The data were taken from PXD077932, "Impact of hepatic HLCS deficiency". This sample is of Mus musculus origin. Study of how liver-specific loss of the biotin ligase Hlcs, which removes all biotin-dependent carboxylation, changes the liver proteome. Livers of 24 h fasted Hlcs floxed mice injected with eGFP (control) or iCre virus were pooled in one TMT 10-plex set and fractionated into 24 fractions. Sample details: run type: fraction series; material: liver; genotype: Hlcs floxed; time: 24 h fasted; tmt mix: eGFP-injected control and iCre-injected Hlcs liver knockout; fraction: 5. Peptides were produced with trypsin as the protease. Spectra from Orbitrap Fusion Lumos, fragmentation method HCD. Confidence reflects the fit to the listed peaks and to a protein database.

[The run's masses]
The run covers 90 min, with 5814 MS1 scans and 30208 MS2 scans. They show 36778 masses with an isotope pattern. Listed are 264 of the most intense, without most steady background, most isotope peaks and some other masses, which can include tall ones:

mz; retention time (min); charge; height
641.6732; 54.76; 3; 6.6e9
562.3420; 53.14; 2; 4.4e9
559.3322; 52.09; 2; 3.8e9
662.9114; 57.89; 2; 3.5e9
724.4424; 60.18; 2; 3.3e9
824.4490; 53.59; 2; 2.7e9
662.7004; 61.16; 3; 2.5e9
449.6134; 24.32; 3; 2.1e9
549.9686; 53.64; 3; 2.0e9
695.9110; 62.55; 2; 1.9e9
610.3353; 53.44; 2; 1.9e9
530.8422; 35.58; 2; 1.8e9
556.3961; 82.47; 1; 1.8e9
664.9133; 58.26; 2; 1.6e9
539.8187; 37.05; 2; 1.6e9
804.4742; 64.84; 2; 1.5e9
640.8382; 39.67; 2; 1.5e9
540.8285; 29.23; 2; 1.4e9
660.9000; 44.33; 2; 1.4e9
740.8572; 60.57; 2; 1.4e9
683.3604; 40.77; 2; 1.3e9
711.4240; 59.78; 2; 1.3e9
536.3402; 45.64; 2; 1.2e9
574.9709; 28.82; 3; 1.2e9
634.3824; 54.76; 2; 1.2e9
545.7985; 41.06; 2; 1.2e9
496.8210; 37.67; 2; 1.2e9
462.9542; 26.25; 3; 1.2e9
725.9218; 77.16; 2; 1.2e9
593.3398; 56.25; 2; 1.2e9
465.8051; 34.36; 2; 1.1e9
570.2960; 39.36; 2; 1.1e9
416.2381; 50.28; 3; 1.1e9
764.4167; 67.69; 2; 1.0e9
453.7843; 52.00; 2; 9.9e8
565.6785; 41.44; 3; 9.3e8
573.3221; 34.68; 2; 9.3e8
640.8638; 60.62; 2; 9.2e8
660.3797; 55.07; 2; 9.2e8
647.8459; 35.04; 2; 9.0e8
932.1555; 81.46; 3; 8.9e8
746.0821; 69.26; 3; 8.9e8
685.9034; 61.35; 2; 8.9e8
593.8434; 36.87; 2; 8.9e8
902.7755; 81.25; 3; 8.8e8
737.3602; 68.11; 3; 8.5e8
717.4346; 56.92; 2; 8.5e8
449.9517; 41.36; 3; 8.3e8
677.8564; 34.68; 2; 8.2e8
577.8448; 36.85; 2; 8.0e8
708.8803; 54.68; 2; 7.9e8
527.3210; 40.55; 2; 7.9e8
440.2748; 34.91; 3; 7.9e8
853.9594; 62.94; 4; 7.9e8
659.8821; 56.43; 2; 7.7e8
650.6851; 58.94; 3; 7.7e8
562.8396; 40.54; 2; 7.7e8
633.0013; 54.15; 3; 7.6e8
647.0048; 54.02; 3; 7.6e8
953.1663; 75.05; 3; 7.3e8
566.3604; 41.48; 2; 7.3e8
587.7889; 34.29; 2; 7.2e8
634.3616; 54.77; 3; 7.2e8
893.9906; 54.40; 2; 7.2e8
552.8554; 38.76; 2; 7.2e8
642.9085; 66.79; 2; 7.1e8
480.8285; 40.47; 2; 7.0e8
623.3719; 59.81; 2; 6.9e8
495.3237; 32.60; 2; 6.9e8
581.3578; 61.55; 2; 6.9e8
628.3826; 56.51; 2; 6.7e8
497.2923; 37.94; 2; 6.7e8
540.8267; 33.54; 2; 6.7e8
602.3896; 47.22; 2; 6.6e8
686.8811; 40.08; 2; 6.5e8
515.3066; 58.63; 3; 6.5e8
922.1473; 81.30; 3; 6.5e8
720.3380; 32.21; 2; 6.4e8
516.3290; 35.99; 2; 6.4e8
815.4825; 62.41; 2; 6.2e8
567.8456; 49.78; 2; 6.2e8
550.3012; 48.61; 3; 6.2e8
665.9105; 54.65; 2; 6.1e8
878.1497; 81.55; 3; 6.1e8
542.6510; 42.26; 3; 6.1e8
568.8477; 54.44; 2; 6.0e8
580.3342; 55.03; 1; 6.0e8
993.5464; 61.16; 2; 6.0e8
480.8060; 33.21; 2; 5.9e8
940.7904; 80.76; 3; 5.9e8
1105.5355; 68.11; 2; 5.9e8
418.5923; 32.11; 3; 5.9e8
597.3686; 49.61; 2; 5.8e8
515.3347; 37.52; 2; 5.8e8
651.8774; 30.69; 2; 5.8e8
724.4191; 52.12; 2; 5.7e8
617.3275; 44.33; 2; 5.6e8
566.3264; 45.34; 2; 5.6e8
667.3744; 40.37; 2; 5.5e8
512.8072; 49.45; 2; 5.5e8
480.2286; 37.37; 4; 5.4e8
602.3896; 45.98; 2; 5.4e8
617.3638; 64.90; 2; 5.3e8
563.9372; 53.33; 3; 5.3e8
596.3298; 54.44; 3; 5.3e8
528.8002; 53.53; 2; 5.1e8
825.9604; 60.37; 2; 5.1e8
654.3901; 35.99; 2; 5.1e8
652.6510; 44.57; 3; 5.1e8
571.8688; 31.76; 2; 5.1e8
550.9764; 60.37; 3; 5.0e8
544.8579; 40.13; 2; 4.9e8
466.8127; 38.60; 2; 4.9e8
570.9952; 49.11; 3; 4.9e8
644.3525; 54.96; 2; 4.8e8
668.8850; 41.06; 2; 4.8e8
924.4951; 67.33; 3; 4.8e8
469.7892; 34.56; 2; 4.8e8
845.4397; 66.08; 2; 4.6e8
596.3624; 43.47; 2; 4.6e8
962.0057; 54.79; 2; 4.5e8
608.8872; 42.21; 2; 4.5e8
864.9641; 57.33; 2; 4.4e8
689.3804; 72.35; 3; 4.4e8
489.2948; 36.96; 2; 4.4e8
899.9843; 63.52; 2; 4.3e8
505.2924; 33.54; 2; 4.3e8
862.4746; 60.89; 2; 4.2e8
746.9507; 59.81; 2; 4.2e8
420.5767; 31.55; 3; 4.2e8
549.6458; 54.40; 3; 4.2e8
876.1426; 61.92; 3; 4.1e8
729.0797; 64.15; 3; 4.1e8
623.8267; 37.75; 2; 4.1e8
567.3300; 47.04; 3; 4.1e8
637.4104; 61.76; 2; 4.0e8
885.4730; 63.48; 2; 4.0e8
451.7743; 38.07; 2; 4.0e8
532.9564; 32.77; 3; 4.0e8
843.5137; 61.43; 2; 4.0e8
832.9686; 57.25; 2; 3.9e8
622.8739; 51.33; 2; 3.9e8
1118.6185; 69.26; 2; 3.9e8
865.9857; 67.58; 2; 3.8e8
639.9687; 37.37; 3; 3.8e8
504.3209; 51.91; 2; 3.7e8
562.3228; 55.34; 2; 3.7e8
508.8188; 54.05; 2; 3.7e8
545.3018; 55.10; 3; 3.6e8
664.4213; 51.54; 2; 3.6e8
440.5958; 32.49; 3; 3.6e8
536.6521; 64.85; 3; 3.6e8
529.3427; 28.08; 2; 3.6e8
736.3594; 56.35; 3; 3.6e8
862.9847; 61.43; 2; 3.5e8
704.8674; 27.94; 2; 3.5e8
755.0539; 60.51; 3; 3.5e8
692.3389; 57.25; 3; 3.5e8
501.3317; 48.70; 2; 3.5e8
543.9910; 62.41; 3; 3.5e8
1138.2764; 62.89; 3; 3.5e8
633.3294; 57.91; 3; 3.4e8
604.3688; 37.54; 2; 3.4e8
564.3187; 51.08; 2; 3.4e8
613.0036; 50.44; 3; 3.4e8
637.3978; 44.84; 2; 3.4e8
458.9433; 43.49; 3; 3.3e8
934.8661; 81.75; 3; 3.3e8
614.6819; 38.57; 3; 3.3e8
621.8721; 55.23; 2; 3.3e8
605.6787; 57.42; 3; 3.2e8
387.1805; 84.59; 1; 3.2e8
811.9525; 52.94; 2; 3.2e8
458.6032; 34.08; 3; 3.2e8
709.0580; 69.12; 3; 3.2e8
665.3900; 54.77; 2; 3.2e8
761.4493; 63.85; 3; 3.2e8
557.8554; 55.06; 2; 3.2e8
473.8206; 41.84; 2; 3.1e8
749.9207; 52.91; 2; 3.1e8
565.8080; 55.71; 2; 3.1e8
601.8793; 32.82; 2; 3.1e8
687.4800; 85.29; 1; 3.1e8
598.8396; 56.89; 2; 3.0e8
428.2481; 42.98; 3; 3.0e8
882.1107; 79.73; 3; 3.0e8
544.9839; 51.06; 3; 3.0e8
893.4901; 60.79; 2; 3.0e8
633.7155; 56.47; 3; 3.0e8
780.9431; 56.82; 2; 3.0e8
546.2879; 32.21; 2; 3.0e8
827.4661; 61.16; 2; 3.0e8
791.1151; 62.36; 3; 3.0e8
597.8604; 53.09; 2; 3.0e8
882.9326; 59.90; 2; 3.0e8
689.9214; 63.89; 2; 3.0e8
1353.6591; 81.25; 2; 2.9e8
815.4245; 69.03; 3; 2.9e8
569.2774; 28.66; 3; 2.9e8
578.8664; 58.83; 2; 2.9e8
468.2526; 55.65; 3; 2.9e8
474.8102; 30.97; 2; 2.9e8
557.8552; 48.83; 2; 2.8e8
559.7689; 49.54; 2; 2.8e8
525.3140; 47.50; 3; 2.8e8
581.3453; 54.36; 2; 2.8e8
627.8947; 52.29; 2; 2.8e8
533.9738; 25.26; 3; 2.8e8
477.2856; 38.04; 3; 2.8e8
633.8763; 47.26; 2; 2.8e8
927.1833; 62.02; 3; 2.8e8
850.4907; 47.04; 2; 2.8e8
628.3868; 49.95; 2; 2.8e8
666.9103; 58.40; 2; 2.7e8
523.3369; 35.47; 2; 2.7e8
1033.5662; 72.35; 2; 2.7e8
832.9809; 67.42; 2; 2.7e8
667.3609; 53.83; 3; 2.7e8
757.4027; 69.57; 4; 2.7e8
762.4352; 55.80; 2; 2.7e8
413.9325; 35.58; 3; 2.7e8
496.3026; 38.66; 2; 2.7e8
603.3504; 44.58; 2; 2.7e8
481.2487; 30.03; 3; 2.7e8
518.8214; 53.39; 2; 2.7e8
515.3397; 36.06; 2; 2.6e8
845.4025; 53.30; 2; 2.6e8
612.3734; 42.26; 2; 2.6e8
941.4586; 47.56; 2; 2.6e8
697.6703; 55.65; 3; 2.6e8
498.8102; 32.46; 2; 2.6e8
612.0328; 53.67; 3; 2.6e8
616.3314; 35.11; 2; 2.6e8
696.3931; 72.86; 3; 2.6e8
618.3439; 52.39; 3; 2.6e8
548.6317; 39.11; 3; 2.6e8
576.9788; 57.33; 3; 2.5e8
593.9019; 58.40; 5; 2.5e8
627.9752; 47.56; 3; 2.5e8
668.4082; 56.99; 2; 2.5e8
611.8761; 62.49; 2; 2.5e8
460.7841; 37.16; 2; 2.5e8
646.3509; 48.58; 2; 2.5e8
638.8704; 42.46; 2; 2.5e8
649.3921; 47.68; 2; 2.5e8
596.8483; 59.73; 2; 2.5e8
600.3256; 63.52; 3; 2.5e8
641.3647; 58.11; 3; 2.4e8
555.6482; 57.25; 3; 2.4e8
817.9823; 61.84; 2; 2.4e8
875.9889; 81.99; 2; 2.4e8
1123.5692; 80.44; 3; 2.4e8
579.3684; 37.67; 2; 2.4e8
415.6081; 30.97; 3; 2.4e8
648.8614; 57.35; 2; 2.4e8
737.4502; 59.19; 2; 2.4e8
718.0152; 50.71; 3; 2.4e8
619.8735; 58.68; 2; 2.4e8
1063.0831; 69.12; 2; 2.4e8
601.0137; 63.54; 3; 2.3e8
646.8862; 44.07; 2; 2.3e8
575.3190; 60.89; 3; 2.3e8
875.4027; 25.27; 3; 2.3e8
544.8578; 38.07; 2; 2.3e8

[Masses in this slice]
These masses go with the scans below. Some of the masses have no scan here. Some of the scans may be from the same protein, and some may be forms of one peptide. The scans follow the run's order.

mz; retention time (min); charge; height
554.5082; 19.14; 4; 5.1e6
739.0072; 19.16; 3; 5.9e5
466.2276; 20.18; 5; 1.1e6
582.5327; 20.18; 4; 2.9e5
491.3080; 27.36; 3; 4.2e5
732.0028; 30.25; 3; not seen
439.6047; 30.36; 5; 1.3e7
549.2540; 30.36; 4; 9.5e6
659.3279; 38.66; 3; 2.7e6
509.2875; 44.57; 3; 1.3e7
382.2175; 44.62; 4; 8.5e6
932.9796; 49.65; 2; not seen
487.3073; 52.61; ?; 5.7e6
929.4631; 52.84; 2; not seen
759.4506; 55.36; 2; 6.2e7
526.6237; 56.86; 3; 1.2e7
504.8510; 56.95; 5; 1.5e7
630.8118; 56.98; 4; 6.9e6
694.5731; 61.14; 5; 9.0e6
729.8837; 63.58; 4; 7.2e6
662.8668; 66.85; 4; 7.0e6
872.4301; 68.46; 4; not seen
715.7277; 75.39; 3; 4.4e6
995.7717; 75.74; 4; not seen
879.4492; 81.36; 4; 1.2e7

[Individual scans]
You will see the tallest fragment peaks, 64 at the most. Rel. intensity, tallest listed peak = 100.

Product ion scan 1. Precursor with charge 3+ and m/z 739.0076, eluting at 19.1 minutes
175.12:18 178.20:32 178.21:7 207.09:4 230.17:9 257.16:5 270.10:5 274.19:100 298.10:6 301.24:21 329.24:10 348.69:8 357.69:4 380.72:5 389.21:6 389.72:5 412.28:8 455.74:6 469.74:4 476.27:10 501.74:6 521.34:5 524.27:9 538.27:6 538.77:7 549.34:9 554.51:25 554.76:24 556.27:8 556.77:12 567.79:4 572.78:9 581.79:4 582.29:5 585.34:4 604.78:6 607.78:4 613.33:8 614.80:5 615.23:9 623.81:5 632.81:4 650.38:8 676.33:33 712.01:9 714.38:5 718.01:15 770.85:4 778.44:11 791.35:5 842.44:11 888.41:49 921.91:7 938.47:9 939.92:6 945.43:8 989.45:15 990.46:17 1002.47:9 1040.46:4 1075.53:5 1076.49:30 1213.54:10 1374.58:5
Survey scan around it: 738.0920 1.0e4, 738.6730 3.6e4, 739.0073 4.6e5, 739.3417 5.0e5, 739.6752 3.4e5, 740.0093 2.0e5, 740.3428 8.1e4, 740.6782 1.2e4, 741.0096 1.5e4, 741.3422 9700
Identified fragments:
- y1, 175.12
- tag ion, 230.17
- y2-NH3, 257.16
- internal-C[Carbamidomethyl]H-CO, 270.10
- y2, 274.19
- internal-C[Carbamidomethyl]H, 298.10
- a1, 301.24
- b1, 329.24
- b4-H2O^2+, 348.69
- b4^2+, 357.69
- y3, 389.21
- b2-CH4SO, 412.28
- b2, 476.27
- b6^2+, 501.74
- b3-CH4SO, 549.34
- a3, 585.34
- b8-H2O^2+, 604.78
- b3, 613.33
- internal-PDSAED, 615.23
- b4-CH4SO, 650.38
- y6, 676.33
- b4, 714.38
- b5-CH4SO, 778.44
- y7, 791.35
- b5, 842.44
- y8, 888.41
- b6-CH4SO, 938.47
- y9, 989.45
- y9 M+1, 990.46
- b6, 1002.47
- b7-CH4SO, 1075.53
- y10, 1076.49
- y11, 1213.54
Proposed peptides:
1) [TMT6plex]-VM[Oxidation]HTQC[Carbamidomethyl]HSTPDSAEDVR | 99%
Source protein: Alpha-2-HS-glycoprotein (Ahsg, P29699)

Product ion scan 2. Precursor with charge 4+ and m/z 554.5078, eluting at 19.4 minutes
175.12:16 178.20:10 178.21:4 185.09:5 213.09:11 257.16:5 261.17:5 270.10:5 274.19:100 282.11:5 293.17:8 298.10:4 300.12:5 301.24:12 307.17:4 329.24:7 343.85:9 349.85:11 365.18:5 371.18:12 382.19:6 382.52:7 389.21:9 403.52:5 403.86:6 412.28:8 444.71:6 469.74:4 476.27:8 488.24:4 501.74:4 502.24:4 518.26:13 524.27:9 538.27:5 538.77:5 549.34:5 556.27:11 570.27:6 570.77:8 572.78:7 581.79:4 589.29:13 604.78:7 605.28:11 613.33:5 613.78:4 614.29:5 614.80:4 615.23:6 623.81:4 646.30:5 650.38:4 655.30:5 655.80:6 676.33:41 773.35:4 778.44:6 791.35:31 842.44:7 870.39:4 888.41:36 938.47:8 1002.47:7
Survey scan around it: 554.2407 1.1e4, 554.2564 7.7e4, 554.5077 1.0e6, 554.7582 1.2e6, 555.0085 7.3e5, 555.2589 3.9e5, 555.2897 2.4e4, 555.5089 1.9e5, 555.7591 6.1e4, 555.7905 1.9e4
Same neutral mass as scan 1, in a different charge state and at about the same time. Recurring here: that scan's b6, b6^2+, y1, y2, y3, y6, y7 and y8.
Identified fragments:
- y1, 175.12
- internal-PD-CO, 185.09
- internal-PD, 213.09
- y2-NH3, 257.16
- internal-C[Carbamidomethyl]H-CO, 270.10
- y2, 274.19
- internal-PDS-H2O, 282.11
- internal-C[Carbamidomethyl]H, 298.10
- internal-PDS, 300.12
- a1, 301.24
- b3^2+, 307.17
- b1, 329.24
- y3, 389.21
- b2-CH4SO, 412.28
- y8^2+, 444.71
- b2, 476.27
- b6^2+, 501.74
- b6^2+ M+1, 502.24
- y4, 518.26
- b3-CH4SO, 549.34
- b7^2+, 570.27
- b7^2+ M+1, 570.77
- y5, 589.29
- b8-H2O^2+, 604.78
- b3, 613.33
- b8^2+, 613.78
- b8^2+ M+1, 614.29
- internal-PDSAED, 615.23
- b4-CH4SO, 650.38
- b9-H2O^2+, 655.30
- b9-H2O^2+ M+1, 655.80
- y6, 676.33
- y7-H2O, 773.35
- b5-CH4SO, 778.44
- y7, 791.35
- b5, 842.44
- y8-H2O, 870.39
- y8, 888.41
- b6-CH4SO, 938.47
- b6, 1002.47
Proposed peptides:
1) [TMT6plex]-VM[Oxidation]HTQC[Carbamidomethyl]HSTPDSAEDVR | 99%
Source protein: Alpha-2-HS-glycoprotein (Ahsg, P29699)

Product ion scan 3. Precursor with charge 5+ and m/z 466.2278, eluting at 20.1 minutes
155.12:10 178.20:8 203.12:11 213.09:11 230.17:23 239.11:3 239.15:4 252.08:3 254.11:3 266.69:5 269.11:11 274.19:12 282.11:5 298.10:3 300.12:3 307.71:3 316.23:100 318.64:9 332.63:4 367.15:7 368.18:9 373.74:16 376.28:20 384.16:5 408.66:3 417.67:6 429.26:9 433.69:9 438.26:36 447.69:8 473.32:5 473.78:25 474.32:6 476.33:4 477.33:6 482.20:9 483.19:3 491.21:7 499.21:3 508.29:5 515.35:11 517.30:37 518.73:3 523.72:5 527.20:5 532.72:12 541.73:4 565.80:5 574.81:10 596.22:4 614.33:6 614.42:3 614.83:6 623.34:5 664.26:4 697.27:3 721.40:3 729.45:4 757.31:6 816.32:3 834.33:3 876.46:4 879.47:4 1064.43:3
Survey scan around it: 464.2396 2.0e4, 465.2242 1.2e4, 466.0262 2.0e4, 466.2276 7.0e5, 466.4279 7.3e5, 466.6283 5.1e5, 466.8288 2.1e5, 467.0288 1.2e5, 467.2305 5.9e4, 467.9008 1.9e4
Identified fragments:
- a2, 203.12
- internal-PD, 213.09
- tag ion, 230.17
- internal-HT, 239.11
- y2^2+, 266.69
- internal-MH, 269.11
- internal-PDS-H2O, 282.11
- internal-C[Carbamidomethyl]H, 298.10
- internal-PDS, 300.12
- y3-NH3^2+, 307.71
- y3^2+, 316.23
- b3, 368.18
- y4^2+, 373.74
- y1, 376.28
- y5-H2O^2+, 429.26
- y5^2+, 438.26
- b7^2+, 447.69
- y6^2+, 473.78
- b8-H2O^2+, 482.20
- b8^2+, 491.21
- y7-H2O^2+, 508.29
- y2-NH3, 515.35
- y7^2+, 517.30
- internal-HTQC[Carbamidomethyl], 527.20
- b9-H2O^2+, 532.72
- b9^2+, 541.73
- y8-H2O^2+, 565.80
- y8^2+, 574.81
- y9-H2O^2+, 614.33
- y3-NH3, 614.42
- y9-H2O^2+ M+1, 614.83
- y9^2+, 623.34
- y4-NH3, 729.45
- b6, 757.31
- b9-H2O, 1064.43
Proposed peptides:
1) VMHTQC[Carbamidomethyl]HSTPDSAEDVRK[TMT6plex] | 99%
Source protein: Alpha-2-HS-glycoprotein (Ahsg, P29699)

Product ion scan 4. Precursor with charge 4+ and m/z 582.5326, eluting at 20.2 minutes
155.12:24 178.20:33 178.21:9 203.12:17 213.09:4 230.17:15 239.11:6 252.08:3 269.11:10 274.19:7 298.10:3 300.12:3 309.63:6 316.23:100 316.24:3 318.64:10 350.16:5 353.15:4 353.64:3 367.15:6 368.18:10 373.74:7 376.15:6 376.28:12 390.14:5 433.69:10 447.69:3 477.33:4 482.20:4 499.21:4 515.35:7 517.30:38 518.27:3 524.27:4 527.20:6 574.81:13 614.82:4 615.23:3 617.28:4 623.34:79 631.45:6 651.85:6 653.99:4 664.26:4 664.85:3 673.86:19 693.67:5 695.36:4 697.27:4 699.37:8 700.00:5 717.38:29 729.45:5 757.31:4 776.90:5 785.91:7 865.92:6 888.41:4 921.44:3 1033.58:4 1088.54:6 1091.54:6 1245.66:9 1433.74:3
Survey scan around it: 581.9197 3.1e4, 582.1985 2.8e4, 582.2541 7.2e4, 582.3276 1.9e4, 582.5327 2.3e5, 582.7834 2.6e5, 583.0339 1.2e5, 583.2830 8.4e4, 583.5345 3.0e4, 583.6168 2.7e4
The same neutral mass as scan 3, in a different charge state and at about the same time. The peaks in common include scan 3's b6, b7^2+, y1, y3^2+, y4^2+, y7^2+, y8^2+ and y9^2+.
Identified fragments:
- a2, 203.12
- internal-PD, 213.09
- tag ion, 230.17
- internal-HT, 239.11
- internal-MH, 269.11
- internal-C[Carbamidomethyl]H, 298.10
- internal-PDS, 300.12
- y3^2+, 316.23
- b3-H2O, 350.16
- b3, 368.18
- y4^2+, 373.74
- y1, 376.28
- internal-TQC[Carbamidomethyl], 390.14
- b7^2+, 447.69
- b8-H2O^2+, 482.20
- y2-NH3, 515.35
- y7^2+, 517.30
- y12^3+, 524.27
- internal-HTQC[Carbamidomethyl], 527.20
- y8^2+, 574.81
- y9-NH3^2+, 614.82
- internal-PDSAED, 615.23
- y9^2+, 623.34
- y3, 631.45
- y15^3+, 653.99
- y10-H2O^2+, 664.85
- y10^2+, 673.86
- y11^2+, 717.38
- y4-NH3, 729.45
- b6, 757.31
- y12-H2O^2+, 776.90
- y12^2+, 785.91
- y13^2+, 865.92
- y14-NH3^2+, 921.44
- y7, 1033.58
- y9, 1245.66
- y11, 1433.74
Proposed peptides:
1) VMHTQC[Carbamidomethyl]HSTPDSAEDVRK[TMT6plex] | 99%
Source protein: Alpha-2-HS-glycoprotein (Ahsg, P29699)

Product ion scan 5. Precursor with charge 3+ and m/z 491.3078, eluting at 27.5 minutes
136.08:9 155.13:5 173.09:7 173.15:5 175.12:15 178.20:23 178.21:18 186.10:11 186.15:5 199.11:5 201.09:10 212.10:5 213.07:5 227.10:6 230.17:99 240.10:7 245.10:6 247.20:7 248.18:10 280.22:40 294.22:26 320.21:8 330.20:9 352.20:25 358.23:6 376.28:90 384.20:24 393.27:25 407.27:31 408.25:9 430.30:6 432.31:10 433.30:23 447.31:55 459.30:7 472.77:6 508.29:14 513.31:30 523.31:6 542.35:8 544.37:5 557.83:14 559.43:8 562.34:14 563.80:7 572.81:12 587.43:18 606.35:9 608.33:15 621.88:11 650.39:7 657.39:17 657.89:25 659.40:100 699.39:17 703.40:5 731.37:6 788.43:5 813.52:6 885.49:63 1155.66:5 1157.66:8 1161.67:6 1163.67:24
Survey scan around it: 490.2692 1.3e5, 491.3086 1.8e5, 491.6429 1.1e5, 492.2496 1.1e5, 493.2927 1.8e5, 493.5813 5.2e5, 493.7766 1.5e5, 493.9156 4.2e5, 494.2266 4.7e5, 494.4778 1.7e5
Identified fragments:
- internal-PE-CO, 199.11
- internal-PE, 227.10
- tag ion, 230.17
- b1^2+, 294.22
- y4^2+, 330.20
- y1, 376.28
- b3^2+, 407.27
- y2, 447.31
- b5^2+, 513.31
- a1, 559.43
- y3, 562.34
- b1, 587.43
- y4, 659.40
- y5, 788.43
- b3, 813.52
- y6, 885.49
Proposed peptides:
1) [TMT6plex]-K[TMT6plex]PEPDAK[TMT6plex] | 99%
Source protein: Protein SPT2 homolog (Spty2d1, Q68FG3)

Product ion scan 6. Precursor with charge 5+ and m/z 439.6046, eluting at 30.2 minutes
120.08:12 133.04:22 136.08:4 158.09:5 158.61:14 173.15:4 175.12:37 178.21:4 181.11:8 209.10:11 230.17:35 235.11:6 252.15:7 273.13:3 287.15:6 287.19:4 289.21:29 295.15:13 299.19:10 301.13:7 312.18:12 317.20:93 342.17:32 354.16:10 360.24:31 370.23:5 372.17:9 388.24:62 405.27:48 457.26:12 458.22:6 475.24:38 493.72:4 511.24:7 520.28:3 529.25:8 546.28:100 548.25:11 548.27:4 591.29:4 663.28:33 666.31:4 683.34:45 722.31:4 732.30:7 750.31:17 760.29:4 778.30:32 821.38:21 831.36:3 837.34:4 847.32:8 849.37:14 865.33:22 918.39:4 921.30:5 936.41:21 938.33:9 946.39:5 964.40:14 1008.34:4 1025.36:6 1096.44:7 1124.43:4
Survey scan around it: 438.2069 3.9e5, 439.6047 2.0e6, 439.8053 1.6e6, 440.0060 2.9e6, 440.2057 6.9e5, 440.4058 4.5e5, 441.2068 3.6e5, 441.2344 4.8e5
Identified fragments:
- immonium F, 120.08
- immonium C(cam), 133.04
- immonium Y, 136.08
- y1-NH3, 158.09
- y1, 175.12
- internal-HA-CO, 181.11
- internal-HA, 209.10
- tag ion, 230.17
- internal-AY, 235.11
- internal-YH-CO, 273.13
- a1, 289.21
- y2-NH3, 295.15
- internal-YH, 301.13
- y2, 312.18
- b1, 317.20
- y5^2+, 342.17
- a2, 360.24
- b2-H2O, 370.23
- internal-HAY, 372.17
- b2, 388.24
- y3-NH3, 458.22
- y3, 475.24
- y12^3+, 511.24
- a3, 520.28
- y4-NH3, 529.25
- y4, 546.28
- internal-DFRE, 548.25
- b3, 548.27
- y5-NH3, 666.31
- y5, 683.34
Proposed peptides:
1) [TMT6plex]-SAC[Carbamidomethyl]DFREDDSVHAYHR | 99%
Source protein: Endonuclease G, mitochondrial (Endog, O08600)

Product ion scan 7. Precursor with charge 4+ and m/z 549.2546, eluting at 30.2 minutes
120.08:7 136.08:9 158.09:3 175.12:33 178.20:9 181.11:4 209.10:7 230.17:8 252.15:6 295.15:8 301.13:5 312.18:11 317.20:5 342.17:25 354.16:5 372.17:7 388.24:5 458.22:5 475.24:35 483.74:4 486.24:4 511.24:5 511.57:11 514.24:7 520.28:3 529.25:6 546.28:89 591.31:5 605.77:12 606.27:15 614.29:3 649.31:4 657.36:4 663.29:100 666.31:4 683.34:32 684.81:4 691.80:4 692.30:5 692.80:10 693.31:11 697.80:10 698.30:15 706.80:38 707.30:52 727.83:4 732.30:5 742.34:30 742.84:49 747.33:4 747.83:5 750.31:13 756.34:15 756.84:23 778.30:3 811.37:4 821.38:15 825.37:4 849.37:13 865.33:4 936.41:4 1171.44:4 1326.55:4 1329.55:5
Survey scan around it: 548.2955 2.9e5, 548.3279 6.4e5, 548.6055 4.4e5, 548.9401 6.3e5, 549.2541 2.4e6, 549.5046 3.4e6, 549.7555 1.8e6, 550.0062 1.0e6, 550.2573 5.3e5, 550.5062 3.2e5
The same neutral mass as scan 6, in a different charge state and at about the same time. Recurring here: that scan's b2, y1, y2, y3, y4, y5, y5^2+ and y12^3+.
Identified fragments:
- immonium F, 120.08
- immonium Y, 136.08
- y1-NH3, 158.09
- y1, 175.12
- internal-HA-CO, 181.11
- internal-HA, 209.10
- tag ion, 230.17
- y2-NH3, 295.15
- internal-YH, 301.13
- y2, 312.18
- b1, 317.20
- y5^2+, 342.17
- internal-HAY, 372.17
- b2, 388.24
- y3-NH3, 458.22
- y3, 475.24
- b6^2+, 483.74
- y12^3+, 511.24
- a3, 520.28
- y4-NH3, 529.25
- y4, 546.28
- b8^2+, 605.77
- b8^2+ M+1, 606.27
- b4, 663.29
- y5-NH3, 666.31
- y5, 683.34
- b10-H2O^2+, 697.80
- b10-H2O^2+ M+1, 698.30
- b10^2+, 706.80
- b10^2+ M+1, 707.30
- b11-H2O^2+, 747.33
- b11-H2O^2+ M+1, 747.83
- b11^2+, 756.34
- b11^2+ M+1, 756.84
Proposed peptides:
1) [TMT6plex]-SAC[Carbamidomethyl]DFREDDSVHAYHR | 99%
Source protein: Endonuclease G, mitochondrial (Endog, O08600)

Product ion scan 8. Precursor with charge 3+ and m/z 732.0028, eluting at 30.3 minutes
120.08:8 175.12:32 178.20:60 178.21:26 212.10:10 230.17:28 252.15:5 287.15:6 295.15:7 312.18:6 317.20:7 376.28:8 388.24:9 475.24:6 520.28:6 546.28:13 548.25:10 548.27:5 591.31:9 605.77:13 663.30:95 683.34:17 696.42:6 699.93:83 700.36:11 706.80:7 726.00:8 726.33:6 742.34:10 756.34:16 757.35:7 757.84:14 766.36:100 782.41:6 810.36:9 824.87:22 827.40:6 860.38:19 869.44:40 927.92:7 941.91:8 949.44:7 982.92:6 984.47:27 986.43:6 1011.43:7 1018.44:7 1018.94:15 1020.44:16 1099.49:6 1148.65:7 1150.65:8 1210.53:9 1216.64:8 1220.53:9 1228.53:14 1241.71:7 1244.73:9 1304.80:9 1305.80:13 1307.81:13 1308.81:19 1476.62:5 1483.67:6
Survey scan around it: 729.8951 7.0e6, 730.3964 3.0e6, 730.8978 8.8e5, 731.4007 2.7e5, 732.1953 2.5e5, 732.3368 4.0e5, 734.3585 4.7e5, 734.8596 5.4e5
The same neutral mass as scan 6, in a different charge state and at about the same time. Shared peaks include scan 6's b1, b2, b3, y1, y2, y3, y4 and y5.
Identified fragments:
- immonium F, 120.08
- y1, 175.12
- tag ion, 230.17
- y2-NH3, 295.15
- y2, 312.18
- b1, 317.20
- b2, 388.24
- y3, 475.24
- a3, 520.28
- y4, 546.28
- internal-DFRE, 548.25
- b3, 548.27
- b8^2+, 605.77
- b4, 663.30
- y5, 683.34
- b10^2+, 706.80
- prec-H2O^3+, 726.00
- prec-NH3^3+, 726.33
- b11^2+, 756.34
- y12-H2O^2+, 757.35
- y12-NH3^2+, 757.84
- y12^2+, 766.36
- y6, 782.41
- b5, 810.36
- b12^2+, 824.87
- b13^2+, 860.38
- y7, 869.44
- b14^2+, 941.91
- b6-NH3, 949.44
- y8, 984.47
- y9, 1099.49
- b8, 1210.53
- y10, 1228.53
Proposed peptides:
1) [TMT6plex]-SAC[Carbamidomethyl]DFREDDSVHAYHR | 99%
Source protein: Endonuclease G, mitochondrial (Endog, O08600)

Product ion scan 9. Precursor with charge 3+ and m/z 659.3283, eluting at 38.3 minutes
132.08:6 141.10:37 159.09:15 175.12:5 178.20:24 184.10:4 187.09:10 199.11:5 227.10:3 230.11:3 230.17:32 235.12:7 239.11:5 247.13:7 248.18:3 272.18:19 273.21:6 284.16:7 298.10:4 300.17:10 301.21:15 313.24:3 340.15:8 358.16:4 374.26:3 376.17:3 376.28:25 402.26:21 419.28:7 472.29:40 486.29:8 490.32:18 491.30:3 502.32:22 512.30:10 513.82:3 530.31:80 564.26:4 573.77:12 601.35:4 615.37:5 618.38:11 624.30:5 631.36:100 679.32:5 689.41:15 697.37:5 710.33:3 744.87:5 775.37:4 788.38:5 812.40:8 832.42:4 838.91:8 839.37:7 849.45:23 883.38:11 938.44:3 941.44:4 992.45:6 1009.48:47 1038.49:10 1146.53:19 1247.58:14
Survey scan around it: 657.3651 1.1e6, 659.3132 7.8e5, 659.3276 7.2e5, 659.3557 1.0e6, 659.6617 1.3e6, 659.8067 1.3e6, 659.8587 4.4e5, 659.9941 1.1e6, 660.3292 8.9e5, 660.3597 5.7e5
Identified fragments:
- immonium W, 159.09
- tag ion, 230.17
- a2, 272.18
- b2, 300.17
- y1, 376.28
- y2, 490.32
- b9^2+, 564.26
- y7^2+, 573.77
- y3-NH3, 601.35
- y3, 618.38
- y8^2+, 624.30
- y9-H2O^2+, 679.32
- y4, 689.41
- y10^2+, 744.87
- y11^2+, 788.38
- y5-NH3, 832.42
- y12^2+, 838.91
- y5, 849.45
- y6-NH3, 992.45
- y6, 1009.48
- y7, 1146.53
- y8, 1247.58
Proposed peptides:
1) LWTSLQTHC[Carbamidomethyl]C[Carbamidomethyl]AQNK[TMT6plex] | 99%
Source protein: Lysosomal protective protein (Ctsa, P16675)

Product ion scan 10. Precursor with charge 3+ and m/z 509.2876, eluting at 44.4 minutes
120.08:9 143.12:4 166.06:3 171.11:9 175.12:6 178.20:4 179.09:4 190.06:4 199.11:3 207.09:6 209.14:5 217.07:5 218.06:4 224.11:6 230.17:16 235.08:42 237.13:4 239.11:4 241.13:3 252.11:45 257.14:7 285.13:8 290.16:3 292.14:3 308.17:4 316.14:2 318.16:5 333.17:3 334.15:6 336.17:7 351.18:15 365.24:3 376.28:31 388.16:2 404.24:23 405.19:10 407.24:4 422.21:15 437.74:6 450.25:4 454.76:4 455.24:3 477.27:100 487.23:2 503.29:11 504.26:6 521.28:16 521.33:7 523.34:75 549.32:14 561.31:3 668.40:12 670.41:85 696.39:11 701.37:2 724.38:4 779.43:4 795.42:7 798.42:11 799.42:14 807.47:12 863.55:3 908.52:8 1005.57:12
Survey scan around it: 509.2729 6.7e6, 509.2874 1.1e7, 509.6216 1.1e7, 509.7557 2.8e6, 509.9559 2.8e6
Identified fragments:
- immonium F, 120.08
- internal-VA-CO, 143.12
- internal-VA, 171.11
- internal-PT, 199.11
- internal-HV-CO, 209.14
- a2, 224.11
- tag ion, 230.17
- b2-NH3, 235.08
- internal-HV, 237.13
- internal-TH, 239.11
- b2, 252.11
- internal-HF-CO, 257.14
- internal-HF, 285.13
- internal-HVA, 308.17
- internal-PTH-H2O, 318.16
- b3-H2O, 333.17
- b3-NH3, 334.15
- internal-PTH, 336.17
- b3, 351.18
- y1, 376.28
- y4^2+, 404.24
- b4-NH3, 405.19
- internal-HVAV, 407.24
- b4, 422.21
- y5^2+, 454.76
- y6^2+, 503.29
- b5-NH3, 504.26
- b5, 521.28
- y2, 523.34
- y3, 670.41
- b7-H2O, 701.37
- y4, 807.47
- y5, 908.52
- y6, 1005.57
Proposed peptides:
1) NHVAVPTHFFK[TMT6plex] | 99%
Source protein: Endonuclease G, mitochondrial (Endog, O08600)

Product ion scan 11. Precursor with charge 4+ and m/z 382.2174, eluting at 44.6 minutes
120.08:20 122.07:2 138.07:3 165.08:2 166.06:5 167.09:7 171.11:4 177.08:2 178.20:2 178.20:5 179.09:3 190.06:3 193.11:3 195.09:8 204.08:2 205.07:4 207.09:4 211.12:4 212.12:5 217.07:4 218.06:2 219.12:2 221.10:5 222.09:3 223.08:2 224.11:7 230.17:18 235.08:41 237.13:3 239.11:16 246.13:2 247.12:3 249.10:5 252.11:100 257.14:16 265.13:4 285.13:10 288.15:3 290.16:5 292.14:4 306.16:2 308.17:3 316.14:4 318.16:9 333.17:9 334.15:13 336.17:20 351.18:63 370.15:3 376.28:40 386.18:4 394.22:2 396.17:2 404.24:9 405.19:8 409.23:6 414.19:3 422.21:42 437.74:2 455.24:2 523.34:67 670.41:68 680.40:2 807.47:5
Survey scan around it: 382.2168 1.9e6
The same neutral mass as scan 10, in a different charge state and at about the same time. Shared peaks include scan 10's b2, b3, b4, y1, y2, y3, y4 and y4^2+.
Identified fragments:
- immonium F, 120.08
- internal-VA, 171.11
- internal-TH-CO, 211.12
- internal-TH-H2O, 221.10
- a2, 224.11
- tag ion, 230.17
- b2-NH3, 235.08
- internal-HV, 237.13
- internal-TH, 239.11
- b2, 252.11
- internal-HF-CO, 257.14
- internal-HF, 285.13
- internal-HVA, 308.17
- internal-PTH-H2O, 318.16
- b3-H2O, 333.17
- b3-NH3, 334.15
- internal-PTH, 336.17
- b3, 351.18
- y1, 376.28
- internal-THF, 386.18
- a4, 394.22
- y4^2+, 404.24
- b4-NH3, 405.19
- b4, 422.21
- y2, 523.34
- y3, 670.41
- y4, 807.47
Proposed peptides:
1) NHVAVPTHFFK[TMT6plex] | 99%
Source protein: Endonuclease G, mitochondrial (Endog, O08600)

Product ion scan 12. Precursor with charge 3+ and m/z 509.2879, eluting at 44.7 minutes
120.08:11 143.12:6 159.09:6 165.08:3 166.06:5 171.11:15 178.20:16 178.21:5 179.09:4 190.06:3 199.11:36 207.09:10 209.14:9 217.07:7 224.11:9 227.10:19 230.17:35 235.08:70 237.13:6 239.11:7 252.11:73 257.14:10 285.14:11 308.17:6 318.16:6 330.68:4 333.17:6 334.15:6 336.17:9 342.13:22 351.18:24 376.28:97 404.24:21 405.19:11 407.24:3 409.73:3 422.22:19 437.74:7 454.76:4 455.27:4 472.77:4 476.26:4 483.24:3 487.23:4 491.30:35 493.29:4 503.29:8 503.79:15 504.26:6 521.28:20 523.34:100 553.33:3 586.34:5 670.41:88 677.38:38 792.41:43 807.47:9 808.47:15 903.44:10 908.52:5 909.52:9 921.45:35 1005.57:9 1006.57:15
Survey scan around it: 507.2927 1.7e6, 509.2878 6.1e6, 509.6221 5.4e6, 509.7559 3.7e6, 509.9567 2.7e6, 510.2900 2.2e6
The same precursor as scan 10 and at about the same time. Recurring here: scan 10's y2, y3, y4, y4^2+, y5, y5^2+, y6 and y6^2+.
Identified fragments:
- immonium F, 120.08
- internal-VA-CO, 143.12
- internal-VA, 171.11
- internal-PT, 199.11
- internal-HV-CO, 209.14
- a2, 224.11
- tag ion, 230.17
- b2-NH3, 235.08
- internal-HV, 237.13
- internal-TH, 239.11
- b2, 252.11
- internal-HF-CO, 257.14
- internal-HF, 285.14
- internal-HVA, 308.17
- internal-PTH-H2O, 318.16
- b3-H2O, 333.17
- b3-NH3, 334.15
- internal-PTH, 336.17
- b3, 351.18
- y1, 376.28
- y4^2+, 404.24
- b4-NH3, 405.19
- internal-HVAV, 407.24
- b4, 422.22
- y5^2+, 454.76
- y5^2+ M+1, 455.27
- internal-PTHF, 483.24
- a5, 493.29
- y6^2+, 503.29
- b5-NH3, 504.26
- b5, 521.28
- y2, 523.34
- y3, 670.41
- y4, 807.47
- y5, 908.52
- y6, 1005.57
Proposed peptides:
1) NHVAVPTHFFK[TMT6plex] | 99%
Source protein: Endonuclease G, mitochondrial (Endog, O08600)

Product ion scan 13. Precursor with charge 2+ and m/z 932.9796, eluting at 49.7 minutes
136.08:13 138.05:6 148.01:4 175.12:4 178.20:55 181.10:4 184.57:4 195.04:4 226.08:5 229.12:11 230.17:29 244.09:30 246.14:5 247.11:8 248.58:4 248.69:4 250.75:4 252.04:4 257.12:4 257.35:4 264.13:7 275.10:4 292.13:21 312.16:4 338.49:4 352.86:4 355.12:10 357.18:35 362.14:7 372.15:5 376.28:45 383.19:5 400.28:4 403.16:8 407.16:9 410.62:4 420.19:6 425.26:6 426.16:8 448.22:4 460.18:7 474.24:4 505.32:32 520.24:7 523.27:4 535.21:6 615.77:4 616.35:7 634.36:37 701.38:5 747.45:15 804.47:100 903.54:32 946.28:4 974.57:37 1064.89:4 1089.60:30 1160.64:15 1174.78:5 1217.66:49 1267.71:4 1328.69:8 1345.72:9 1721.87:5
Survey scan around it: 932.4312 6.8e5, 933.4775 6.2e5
Identified fragments:
- immonium Y, 136.08
- b2, 229.12
- tag ion, 230.17
- internal-DQ, 244.09
- internal-QGA, 257.12
- internal-QY-CO, 264.13
- internal-QY, 292.13
- b3, 357.18
- internal-QGAD, 372.15
- y1, 376.28
- internal-DQY, 407.16
- internal-QYQ, 420.19
- y2, 505.32
- b4, 520.24
- internal-DQYQ, 535.21
- y3-H2O, 616.35
- y3, 634.36
- y4, 747.45
- y5, 804.47
- y6, 903.54
- y7, 974.57
- y8, 1089.60
- y9, 1160.64
- y10, 1217.66
- y11-NH3, 1328.69
- y11, 1345.72
Proposed peptides:
1) IDQYQGADAVGLEEK[TMT6plex] | 99%
Source protein: Thioredoxin-like protein 1 (Txnl1, Q8CDN6)

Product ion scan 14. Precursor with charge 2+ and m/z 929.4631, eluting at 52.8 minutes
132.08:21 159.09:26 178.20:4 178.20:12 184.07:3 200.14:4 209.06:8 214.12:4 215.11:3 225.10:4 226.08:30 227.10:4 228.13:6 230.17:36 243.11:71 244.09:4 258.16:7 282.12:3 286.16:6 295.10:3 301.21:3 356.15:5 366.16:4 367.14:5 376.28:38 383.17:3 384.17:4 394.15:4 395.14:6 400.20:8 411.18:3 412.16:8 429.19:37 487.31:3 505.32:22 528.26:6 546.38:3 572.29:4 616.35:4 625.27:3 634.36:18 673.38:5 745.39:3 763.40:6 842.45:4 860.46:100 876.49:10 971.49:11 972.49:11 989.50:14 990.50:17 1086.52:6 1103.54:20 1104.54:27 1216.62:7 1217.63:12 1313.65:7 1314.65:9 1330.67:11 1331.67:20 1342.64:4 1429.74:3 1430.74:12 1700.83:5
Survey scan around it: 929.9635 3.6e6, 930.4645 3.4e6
Identified fragments:
- immonium W, 159.09
- internal-NL-CO, 200.14
- internal-VN, 214.12
- a2, 215.11
- b2-H2O, 225.10
- b2-NH3, 226.08
- internal-EP, 227.10
- internal-NL, 228.13
- tag ion, 230.17
- b2, 243.11
- internal-NE, 244.09
- internal-WV-CO, 258.16
- internal-WV, 286.16
- internal-EPE, 356.15
- y1, 376.28
- internal-WVN, 400.20
- b3-H2O, 411.18
- b3-NH3, 412.16
- b3, 429.19
- y2-H2O, 487.31
- y2, 505.32
- b4, 528.26
- y3-H2O, 616.35
- b5-NH3, 625.27
- y3, 634.36
- y4-H2O, 745.39
- y4, 763.40
- y5-H2O, 842.45
- y5, 860.46
- y6-H2O, 971.49
- y6-H2O M+1, 972.49
- y6, 989.50
- y6 M+1, 990.50
- y7-NH3, 1086.52
- y7, 1103.54
- y7 M+1, 1104.54
- y8, 1216.62
- y9-NH3, 1313.65
- y9-NH3 M+1, 1314.65
- y9, 1330.67
- y10, 1429.74
Proposed peptides:
1) NQWVNLNEPEEEK[TMT6plex] | 99%
Source protein: Protein transport protein Sec16A (Sec16a, E9QAT4)

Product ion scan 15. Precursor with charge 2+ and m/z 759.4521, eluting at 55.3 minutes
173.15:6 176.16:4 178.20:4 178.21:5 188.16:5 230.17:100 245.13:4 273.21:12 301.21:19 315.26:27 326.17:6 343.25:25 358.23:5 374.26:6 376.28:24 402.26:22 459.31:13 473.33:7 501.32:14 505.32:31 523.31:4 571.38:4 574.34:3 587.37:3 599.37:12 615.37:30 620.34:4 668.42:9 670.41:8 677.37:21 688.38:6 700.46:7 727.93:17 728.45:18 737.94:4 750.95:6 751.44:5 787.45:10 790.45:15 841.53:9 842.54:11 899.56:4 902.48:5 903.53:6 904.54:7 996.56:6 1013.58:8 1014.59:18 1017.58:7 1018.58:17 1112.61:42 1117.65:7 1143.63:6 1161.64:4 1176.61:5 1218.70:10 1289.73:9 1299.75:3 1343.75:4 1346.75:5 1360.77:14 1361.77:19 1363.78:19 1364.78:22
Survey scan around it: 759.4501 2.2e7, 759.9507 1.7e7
Identified fragments:
- tag ion, 230.17
- a1, 273.21
- b1, 301.21
- a2, 374.26
- y1, 376.28
- b2, 402.26
- a3, 473.33
- b3, 501.32
- y2, 505.32
- a4, 587.37
- b4, 615.37
- y3, 620.34
- y4, 677.37
- a5, 700.46
- b5, 728.45
- y5, 790.45
- b6, 841.53
- y6, 903.53
- b8-NH3, 996.56
- b8, 1013.58
- y7, 1017.58
Proposed peptides:
1) [TMT6plex]-ATVNLLGDEK[TMT6plex] | 99%
Source protein: Receptor expression-enhancing protein (Reep5, G3X8R0)

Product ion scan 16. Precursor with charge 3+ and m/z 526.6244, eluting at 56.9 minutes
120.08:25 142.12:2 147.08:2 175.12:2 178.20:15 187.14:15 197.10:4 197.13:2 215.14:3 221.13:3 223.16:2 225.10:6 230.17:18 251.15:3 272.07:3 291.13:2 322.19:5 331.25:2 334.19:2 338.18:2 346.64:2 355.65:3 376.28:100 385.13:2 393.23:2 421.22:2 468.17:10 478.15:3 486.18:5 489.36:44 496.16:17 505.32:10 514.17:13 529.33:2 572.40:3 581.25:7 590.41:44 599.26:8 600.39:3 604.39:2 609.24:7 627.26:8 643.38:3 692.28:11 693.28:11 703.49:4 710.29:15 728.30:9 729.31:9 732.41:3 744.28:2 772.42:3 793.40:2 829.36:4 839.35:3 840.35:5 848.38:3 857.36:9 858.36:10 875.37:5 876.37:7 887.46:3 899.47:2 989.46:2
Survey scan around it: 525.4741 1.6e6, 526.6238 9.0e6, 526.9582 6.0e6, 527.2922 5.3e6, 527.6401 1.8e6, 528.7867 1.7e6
Identified fragments:
- immonium F, 120.08
- internal-IT-CO, 187.14
- internal-SH-CO, 197.10
- internal-IT-H2O, 197.13
- internal-IT, 215.14
- internal-HI-CO, 223.16
- internal-SH, 225.10
- tag ion, 230.17
- internal-HI, 251.15
- b2-H2O, 272.07
- internal-SHI, 338.18
- b6-H2O^2+, 355.65
- y1, 376.28
- internal-C[Carbamidomethyl]SH, 385.13
- a4, 486.18
- y2, 489.36
- b4-H2O, 496.16
- b4, 514.17
- y3-H2O, 572.40
- y3, 590.41
- a5, 599.26
- b5-H2O, 609.24
- b5, 627.26
- y4, 703.49
- b6-H2O, 710.29
- b6, 728.30
- b7-H2O, 857.36
- b7, 875.37
Proposed peptides:
1) EC[Carbamidomethyl]SHITFLTIK[TMT6plex] | 99%
Source protein: Lysosomal protective protein (Ctsa, P16675)

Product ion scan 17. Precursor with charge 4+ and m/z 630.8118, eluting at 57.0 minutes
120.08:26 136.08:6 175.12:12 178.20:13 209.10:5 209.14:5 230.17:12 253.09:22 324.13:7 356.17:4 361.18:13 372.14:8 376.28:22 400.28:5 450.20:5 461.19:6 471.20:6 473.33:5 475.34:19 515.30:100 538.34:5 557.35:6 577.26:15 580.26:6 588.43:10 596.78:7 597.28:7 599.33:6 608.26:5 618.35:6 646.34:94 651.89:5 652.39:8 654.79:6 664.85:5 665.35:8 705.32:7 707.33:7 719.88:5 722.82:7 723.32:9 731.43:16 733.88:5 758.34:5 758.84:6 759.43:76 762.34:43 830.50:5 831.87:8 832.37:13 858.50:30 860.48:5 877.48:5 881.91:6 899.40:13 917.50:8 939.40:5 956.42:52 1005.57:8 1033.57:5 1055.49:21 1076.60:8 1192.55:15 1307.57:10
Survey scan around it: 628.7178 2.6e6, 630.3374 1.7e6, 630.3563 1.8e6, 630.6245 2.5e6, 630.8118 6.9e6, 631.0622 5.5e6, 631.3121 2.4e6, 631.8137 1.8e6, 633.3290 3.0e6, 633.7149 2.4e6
Identified fragments:
- immonium F, 120.08
- y1, 175.12
- internal-AH, 209.10
- tag ion, 230.17
- internal-HD, 253.09
- internal-AHD, 324.13
- internal-FAH, 356.17
- y3, 361.18
- b2, 400.28
- y8^2+, 450.20
- internal-AHDH, 461.19
- internal-FAHD, 471.20
- b3, 515.30
- y5, 577.26
- y11^2+, 596.78
- y11^2+ M+1, 597.28
- a4, 618.35
- b4, 646.34
- b10^2+, 664.85
- b10^2+ M+1, 665.35
- y6, 705.32
- y13^2+, 722.82
- y13^2+ M+1, 723.32
- a5, 731.43
- y14^2+, 758.34
- y14^2+ M+1, 758.84
- b5, 759.43
- y7, 762.34
- a6, 830.50
- y15^2+, 831.87
- y15^2+ M+1, 832.37
- b6, 858.50
- y8, 899.40
- y9-NH3, 939.40
- y9, 956.42
- b7, 1005.57
- y10, 1055.49
- b8, 1076.60
- y11, 1192.55
- y12, 1307.57
Proposed peptides:
1) [TMT6plex]-GLDMLVFAHDHVGHGQSEGER | 99%
Source protein: Monoglyceride lipase (Mgll, O35678)

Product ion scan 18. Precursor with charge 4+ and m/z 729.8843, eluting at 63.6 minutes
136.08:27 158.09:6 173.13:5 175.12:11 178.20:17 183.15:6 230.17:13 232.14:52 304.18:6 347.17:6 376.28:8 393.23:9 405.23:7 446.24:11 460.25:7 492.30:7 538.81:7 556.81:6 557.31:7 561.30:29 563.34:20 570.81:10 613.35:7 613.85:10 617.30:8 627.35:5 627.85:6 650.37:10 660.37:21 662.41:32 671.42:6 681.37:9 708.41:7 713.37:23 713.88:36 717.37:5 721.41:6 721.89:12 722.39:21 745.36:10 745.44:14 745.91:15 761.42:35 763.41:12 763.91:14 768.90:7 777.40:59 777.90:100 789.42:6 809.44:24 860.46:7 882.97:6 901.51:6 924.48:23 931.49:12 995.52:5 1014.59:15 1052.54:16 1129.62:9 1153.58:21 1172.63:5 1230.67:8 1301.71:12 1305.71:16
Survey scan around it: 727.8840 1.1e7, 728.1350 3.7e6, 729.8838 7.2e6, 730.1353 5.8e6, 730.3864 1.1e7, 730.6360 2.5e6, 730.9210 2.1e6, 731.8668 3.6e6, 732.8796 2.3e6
Identified fragments:
- immonium Y, 136.08
- y1-NH3, 158.09
- y1, 175.12
- tag ion, 230.17
- y2, 232.14
- y3, 347.17
- b1, 393.23
- internal-PHIG, 405.23
- y4, 460.25
- b2, 492.30
- y5, 561.30
- b3, 563.34
- b8^2+, 570.81
- internal-PPHIGD, 617.30
- b9^2+, 627.35
- b9^2+ M+1, 627.85
- y6, 660.37
- b4, 662.41
- b11^2+, 713.37
- b11^2+ M+1, 713.88
- b5-CH4SO, 745.44
- y7, 761.42
- b12-NH3^2+, 768.90
- b12^2+, 777.40
- b12^2+ M+1, 777.90
- b5, 809.44
- y8, 924.48
- y9, 995.52
- y10, 1052.54
- y11, 1153.58
Proposed peptides:
1) [TMT6plex]-YVAVM[Oxidation]PPHIGDQPLTGAYTVTLDGR | 99%
Source protein: Flavin reductase (NADPH) (Blvrb, Q923D2)

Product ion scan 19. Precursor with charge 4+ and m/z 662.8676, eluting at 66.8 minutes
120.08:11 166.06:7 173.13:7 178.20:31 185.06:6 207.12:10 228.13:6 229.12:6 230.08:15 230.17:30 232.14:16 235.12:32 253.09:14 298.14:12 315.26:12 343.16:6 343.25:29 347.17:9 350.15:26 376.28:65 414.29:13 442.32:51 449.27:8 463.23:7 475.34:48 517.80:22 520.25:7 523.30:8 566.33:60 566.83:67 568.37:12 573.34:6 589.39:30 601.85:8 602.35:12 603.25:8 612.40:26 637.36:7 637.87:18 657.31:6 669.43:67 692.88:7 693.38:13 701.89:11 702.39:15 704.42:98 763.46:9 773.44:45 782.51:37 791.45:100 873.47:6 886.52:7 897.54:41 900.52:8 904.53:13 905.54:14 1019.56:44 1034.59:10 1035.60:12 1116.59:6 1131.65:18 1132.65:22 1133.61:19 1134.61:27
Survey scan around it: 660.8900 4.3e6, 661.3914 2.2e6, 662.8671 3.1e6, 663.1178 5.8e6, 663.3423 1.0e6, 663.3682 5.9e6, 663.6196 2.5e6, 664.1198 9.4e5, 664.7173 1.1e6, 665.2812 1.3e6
Identified fragments:
- immonium F, 120.08
- internal-PH-CO, 207.12
- internal-NL, 228.13
- internal-ID, 229.12
- internal-DN, 230.08
- tag ion, 230.17
- internal-PH, 235.12
- internal-HD, 253.09
- a1, 315.26
- internal-IDN, 343.16
- b1, 343.25
- internal-PHD, 350.15
- y1, 376.28
- b2, 442.32
- y6^2+, 449.27
- internal-PHDI, 463.23
- y2, 475.34
- y7^2+, 517.80
- internal-PHDIG, 520.25
- y8^2+, 566.33
- y8^2+ M+1, 566.83
- b3, 589.39
- y9^2+, 601.85
- y9^2+ M+1, 602.35
- y3, 612.40
- y10^2+, 637.36
- internal-PHDIGH, 657.31
- y4, 669.43
- y11-H2O^2+, 692.88
- y11^2+, 701.89
- y11^2+ M+1, 702.39
- b4, 704.42
- a5, 763.46
- b5-H2O, 773.44
- y5, 782.51
- b5, 791.45
- b6-H2O, 886.52
- y6, 897.54
- b6, 904.53
- b6 M+1, 905.54
- b7, 1019.56
- y7, 1034.59
- y7 M+1, 1035.60
- b8-NH3, 1116.59
- y8, 1131.65
- y8 M+1, 1132.65
- b8, 1133.61
Proposed peptides:
1) [TMT6plex]-IVFDSIDNLEAAPHDIGHVK[TMT6plex] | 99%
Source protein: N-acetyl-D-glucosamine kinase (Nagk, Q9QZ08)

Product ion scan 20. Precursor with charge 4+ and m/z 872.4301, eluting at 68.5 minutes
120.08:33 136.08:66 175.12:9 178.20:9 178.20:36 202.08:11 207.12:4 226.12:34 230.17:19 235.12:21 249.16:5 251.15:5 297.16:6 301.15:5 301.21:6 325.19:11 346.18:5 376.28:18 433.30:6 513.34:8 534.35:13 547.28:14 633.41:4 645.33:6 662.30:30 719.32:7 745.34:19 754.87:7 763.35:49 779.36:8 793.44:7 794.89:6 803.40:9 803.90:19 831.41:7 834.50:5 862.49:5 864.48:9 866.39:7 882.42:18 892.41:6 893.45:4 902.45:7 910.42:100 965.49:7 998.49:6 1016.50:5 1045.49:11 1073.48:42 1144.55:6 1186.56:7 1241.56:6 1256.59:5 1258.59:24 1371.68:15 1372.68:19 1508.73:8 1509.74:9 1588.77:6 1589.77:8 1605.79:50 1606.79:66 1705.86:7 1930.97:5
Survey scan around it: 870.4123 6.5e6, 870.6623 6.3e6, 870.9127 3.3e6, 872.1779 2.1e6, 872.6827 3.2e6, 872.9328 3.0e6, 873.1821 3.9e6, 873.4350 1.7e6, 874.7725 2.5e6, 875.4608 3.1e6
Identified fragments:
- immonium F, 120.08
- immonium Y, 136.08
- y1, 175.12
- internal-SN, 202.08
- internal-PH-CO, 207.12
- internal-PQ, 226.12
- tag ion, 230.17
- internal-PH, 235.12
- internal-HL, 251.15
- internal-APQ, 297.16
- internal-SNV, 301.15
- b1, 301.21
- internal-PQV, 325.19
- b3, 547.28
- y5, 645.33
- b4, 662.30
- b5-H2O, 745.34
- y12^2+, 754.87
- b5, 763.35
- y13-NH3^2+, 794.89
- y13^2+, 803.40
- y6, 831.41
- a6, 882.42
- b6-H2O, 892.41
- y7, 902.45
- b6, 910.42
- y16^2+, 965.49
- y8-H2O, 998.49
- y8, 1016.50
- a7, 1045.49
- b7, 1073.48
- y9, 1144.55
- b8, 1186.56
- y10-NH3, 1241.56
- y10, 1258.59
- y11, 1371.68
- y11 M+1, 1372.68
- y12, 1508.73
- y12 M+1, 1509.74
- y13-NH3, 1588.77
- y13-NH3 M+1, 1589.77
- y13, 1605.79
- y13 M+1, 1606.79
Proposed peptides:
1) [TMT6plex]-AMDDTFYLSNVAPQVPHLNQNAWNNLER | 99%
Source protein: Endonuclease G, mitochondrial (Endog, O08600)

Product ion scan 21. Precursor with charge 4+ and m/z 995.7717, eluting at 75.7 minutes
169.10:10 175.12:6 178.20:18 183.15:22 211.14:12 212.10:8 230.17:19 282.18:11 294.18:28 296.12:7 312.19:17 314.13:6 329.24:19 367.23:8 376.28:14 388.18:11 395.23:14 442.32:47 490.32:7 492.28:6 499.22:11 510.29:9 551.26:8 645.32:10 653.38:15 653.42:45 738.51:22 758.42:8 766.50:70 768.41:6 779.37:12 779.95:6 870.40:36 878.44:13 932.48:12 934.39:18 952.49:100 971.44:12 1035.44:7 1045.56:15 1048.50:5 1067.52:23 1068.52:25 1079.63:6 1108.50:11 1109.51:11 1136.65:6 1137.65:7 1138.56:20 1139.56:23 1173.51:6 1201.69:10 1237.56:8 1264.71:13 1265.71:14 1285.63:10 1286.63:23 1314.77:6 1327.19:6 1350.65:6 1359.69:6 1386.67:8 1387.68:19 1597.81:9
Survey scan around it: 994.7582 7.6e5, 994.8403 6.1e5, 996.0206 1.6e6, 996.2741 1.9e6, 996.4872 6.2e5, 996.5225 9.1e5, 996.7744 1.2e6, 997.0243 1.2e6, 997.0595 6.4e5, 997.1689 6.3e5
Identified fragments:
- y1, 175.12
- tag ion, 230.17
- internal-PAL, 282.18
- internal-PSE-H2O, 296.12
- internal-PSE, 314.13
- b1, 329.24
- b2, 442.32
- internal-PSEGQ, 499.22
- internal-PALVE, 510.29
- b4, 653.42
- a5, 738.51
- b5, 766.50
- y14-NH3^2+, 870.40
- y7, 934.39
- y8-CH4SO, 971.44
- y8, 1035.44
- b8, 1079.63
- y9-CH4SO, 1108.50
- y9-CH4SO M+1, 1109.51
- b9, 1136.65
- b9 M+1, 1137.65
- b10, 1264.71
- b10 M+1, 1265.71
Proposed peptides:
1) [TMT6plex]-VIPNLPSEGQPALVEIHSLETLLQHTPEQEEM[Oxidation]R | 90%
Source protein: Protein transport protein Sec16A (Sec16a, E9QAT4)

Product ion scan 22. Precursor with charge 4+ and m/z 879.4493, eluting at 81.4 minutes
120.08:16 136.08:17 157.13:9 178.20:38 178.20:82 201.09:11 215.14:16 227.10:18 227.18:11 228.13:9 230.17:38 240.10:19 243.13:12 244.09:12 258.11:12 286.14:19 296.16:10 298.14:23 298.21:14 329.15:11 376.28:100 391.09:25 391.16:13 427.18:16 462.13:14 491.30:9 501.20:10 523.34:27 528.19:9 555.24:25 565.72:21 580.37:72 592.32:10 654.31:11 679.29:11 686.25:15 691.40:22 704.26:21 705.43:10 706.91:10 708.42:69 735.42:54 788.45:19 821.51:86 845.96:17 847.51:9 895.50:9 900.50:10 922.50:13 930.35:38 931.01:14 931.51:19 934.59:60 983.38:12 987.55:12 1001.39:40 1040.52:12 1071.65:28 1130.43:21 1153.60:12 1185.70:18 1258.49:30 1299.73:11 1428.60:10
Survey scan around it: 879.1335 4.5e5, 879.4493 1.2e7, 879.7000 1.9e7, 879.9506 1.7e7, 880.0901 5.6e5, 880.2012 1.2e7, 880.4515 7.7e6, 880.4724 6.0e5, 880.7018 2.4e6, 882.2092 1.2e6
Identified fragments:
- immonium F, 120.08
- immonium Y, 136.08
- internal-EA, 201.09
- a2, 215.14
- internal-PE, 227.10
- internal-LL, 227.18
- internal-QV, 228.13
- tag ion, 230.17
- internal-EQ-H2O, 240.10
- b2, 243.13
- internal-EQ, 258.11
- internal-AVD, 286.14
- b3-H2O, 296.16
- internal-PEA, 298.14
- internal-ALL, 298.21
- internal-AEQ, 329.15
- y1, 376.28
- internal-C[Carbamidomethyl]DD, 391.09
- internal-PEAE, 427.18
- internal-AC[Carbamidomethyl]DD, 462.13
- y2, 523.34
- internal-PEAEQ, 555.24
- y3, 580.37
- internal-PEAEQV, 654.31
- b6-H2O, 686.25
- y4-NH3, 691.40
- b6, 704.26
- y10^2+, 706.91
- y4, 708.42
- y11^2+, 788.45
- y5, 821.51
- y12^2+, 845.96
- y13^2+, 895.50
- y14-NH3^2+, 922.50
- b8, 930.35
- y14^2+, 931.01
- y14^2+ M+1, 931.51
- y6, 934.59
- b9-H2O, 983.38
- y15^2+, 987.55
- b9, 1001.39
- y7, 1071.65
- b10, 1130.43
- y8, 1185.70
- b11, 1258.49
- y9, 1299.73
- b13, 1428.60
Proposed peptides:
1) ELAC[Carbamidomethyl]DDPEAEQVALLAVDYLNNHLLQGFK[TMT6plex] | 99%
Source protein: Alpha-2-HS-glycoprotein (Ahsg, P29699)

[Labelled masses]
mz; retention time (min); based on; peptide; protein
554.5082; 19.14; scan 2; [TMT6plex]-VM[Oxidation]HTQC[Carbamidomethyl]HSTPDSAEDVR; Ahsg
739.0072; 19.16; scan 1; [TMT6plex]-VM[Oxidation]HTQC[Carbamidomethyl]HSTPDSAEDVR; Ahsg
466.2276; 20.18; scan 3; VMHTQC[Carbamidomethyl]HSTPDSAEDVRK[TMT6plex]; Ahsg
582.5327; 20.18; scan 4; VMHTQC[Carbamidomethyl]HSTPDSAEDVRK[TMT6plex]; Ahsg
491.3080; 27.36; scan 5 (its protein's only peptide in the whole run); [TMT6plex]-K[TMT6plex]PEPDAK[TMT6plex]; Spty2d1 (rests on one peptide)
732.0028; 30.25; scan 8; [TMT6plex]-SAC[Carbamidomethyl]DFREDDSVHAYHR; Endog
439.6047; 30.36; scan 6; [TMT6plex]-SAC[Carbamidomethyl]DFREDDSVHAYHR; Endog
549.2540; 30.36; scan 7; [TMT6plex]-SAC[Carbamidomethyl]DFREDDSVHAYHR; Endog
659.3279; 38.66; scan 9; LWTSLQTHC[Carbamidomethyl]C[Carbamidomethyl]AQNK[TMT6plex]; Ctsa
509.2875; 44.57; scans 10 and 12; NHVAVPTHFFK[TMT6plex]; Endog
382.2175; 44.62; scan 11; NHVAVPTHFFK[TMT6plex]; Endog
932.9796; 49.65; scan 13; IDQYQGADAVGLEEK[TMT6plex]; Txnl1
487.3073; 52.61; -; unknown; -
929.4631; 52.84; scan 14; NQWVNLNEPEEEK[TMT6plex]; Sec16a
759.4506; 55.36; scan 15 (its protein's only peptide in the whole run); [TMT6plex]-ATVNLLGDEK[TMT6plex]; Reep5 (rests on one peptide)
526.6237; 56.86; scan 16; EC[Carbamidomethyl]SHITFLTIK[TMT6plex]; Ctsa
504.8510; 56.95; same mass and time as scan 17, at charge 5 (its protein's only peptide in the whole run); [TMT6plex]-GLDMLVFAHDHVGHGQSEGER; Mgll (rests on one peptide)
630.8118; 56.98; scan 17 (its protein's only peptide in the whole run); [TMT6plex]-GLDMLVFAHDHVGHGQSEGER; Mgll (rests on one peptide)
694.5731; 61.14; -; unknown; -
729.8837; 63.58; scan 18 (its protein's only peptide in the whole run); [TMT6plex]-YVAVM[Oxidation]PPHIGDQPLTGAYTVTLDGR; Blvrb (rests on one peptide)
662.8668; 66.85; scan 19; [TMT6plex]-IVFDSIDNLEAAPHDIGHVK[TMT6plex]; Nagk
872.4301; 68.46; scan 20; [TMT6plex]-AMDDTFYLSNVAPQVPHLNQNAWNNLER; Endog
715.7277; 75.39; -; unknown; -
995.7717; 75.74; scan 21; [TMT6plex]-VIPNLPSEGQPALVEIHSLETLLQHTPEQEEM[Oxidation]R; Sec16a
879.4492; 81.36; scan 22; ELAC[Carbamidomethyl]DDPEAEQVALLAVDYLNNHLLQGFK[TMT6plex]; Ahsg

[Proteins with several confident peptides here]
- Scans 1, 2, 3, 4 and 22: 3 peptides of Alpha-2-HS-glycoprotein (Ahsg, P29699). These scans cover residues 29-57 and 127-144 of its 345 residues.
- Scans 6, 7, 8, 10, 11, 12 and 20: 3 peptides of Endonuclease G, mitochondrial (Endog, O08600). These scans cover residues 108-123, 151-178 and 218-228 of its 294 residues.
- Scans 9 and 16: 2 peptides of Lysosomal protective protein (Ctsa, P16675). These scans cover residues 227-240 and 437-447 of its 474 residues.
- Scans 14 and 21: 2 peptides of Protein transport protein Sec16A (Sec16a, E9QAT4). These scans cover residues 1478-1510 and 2158-2170 of its 2357 residues.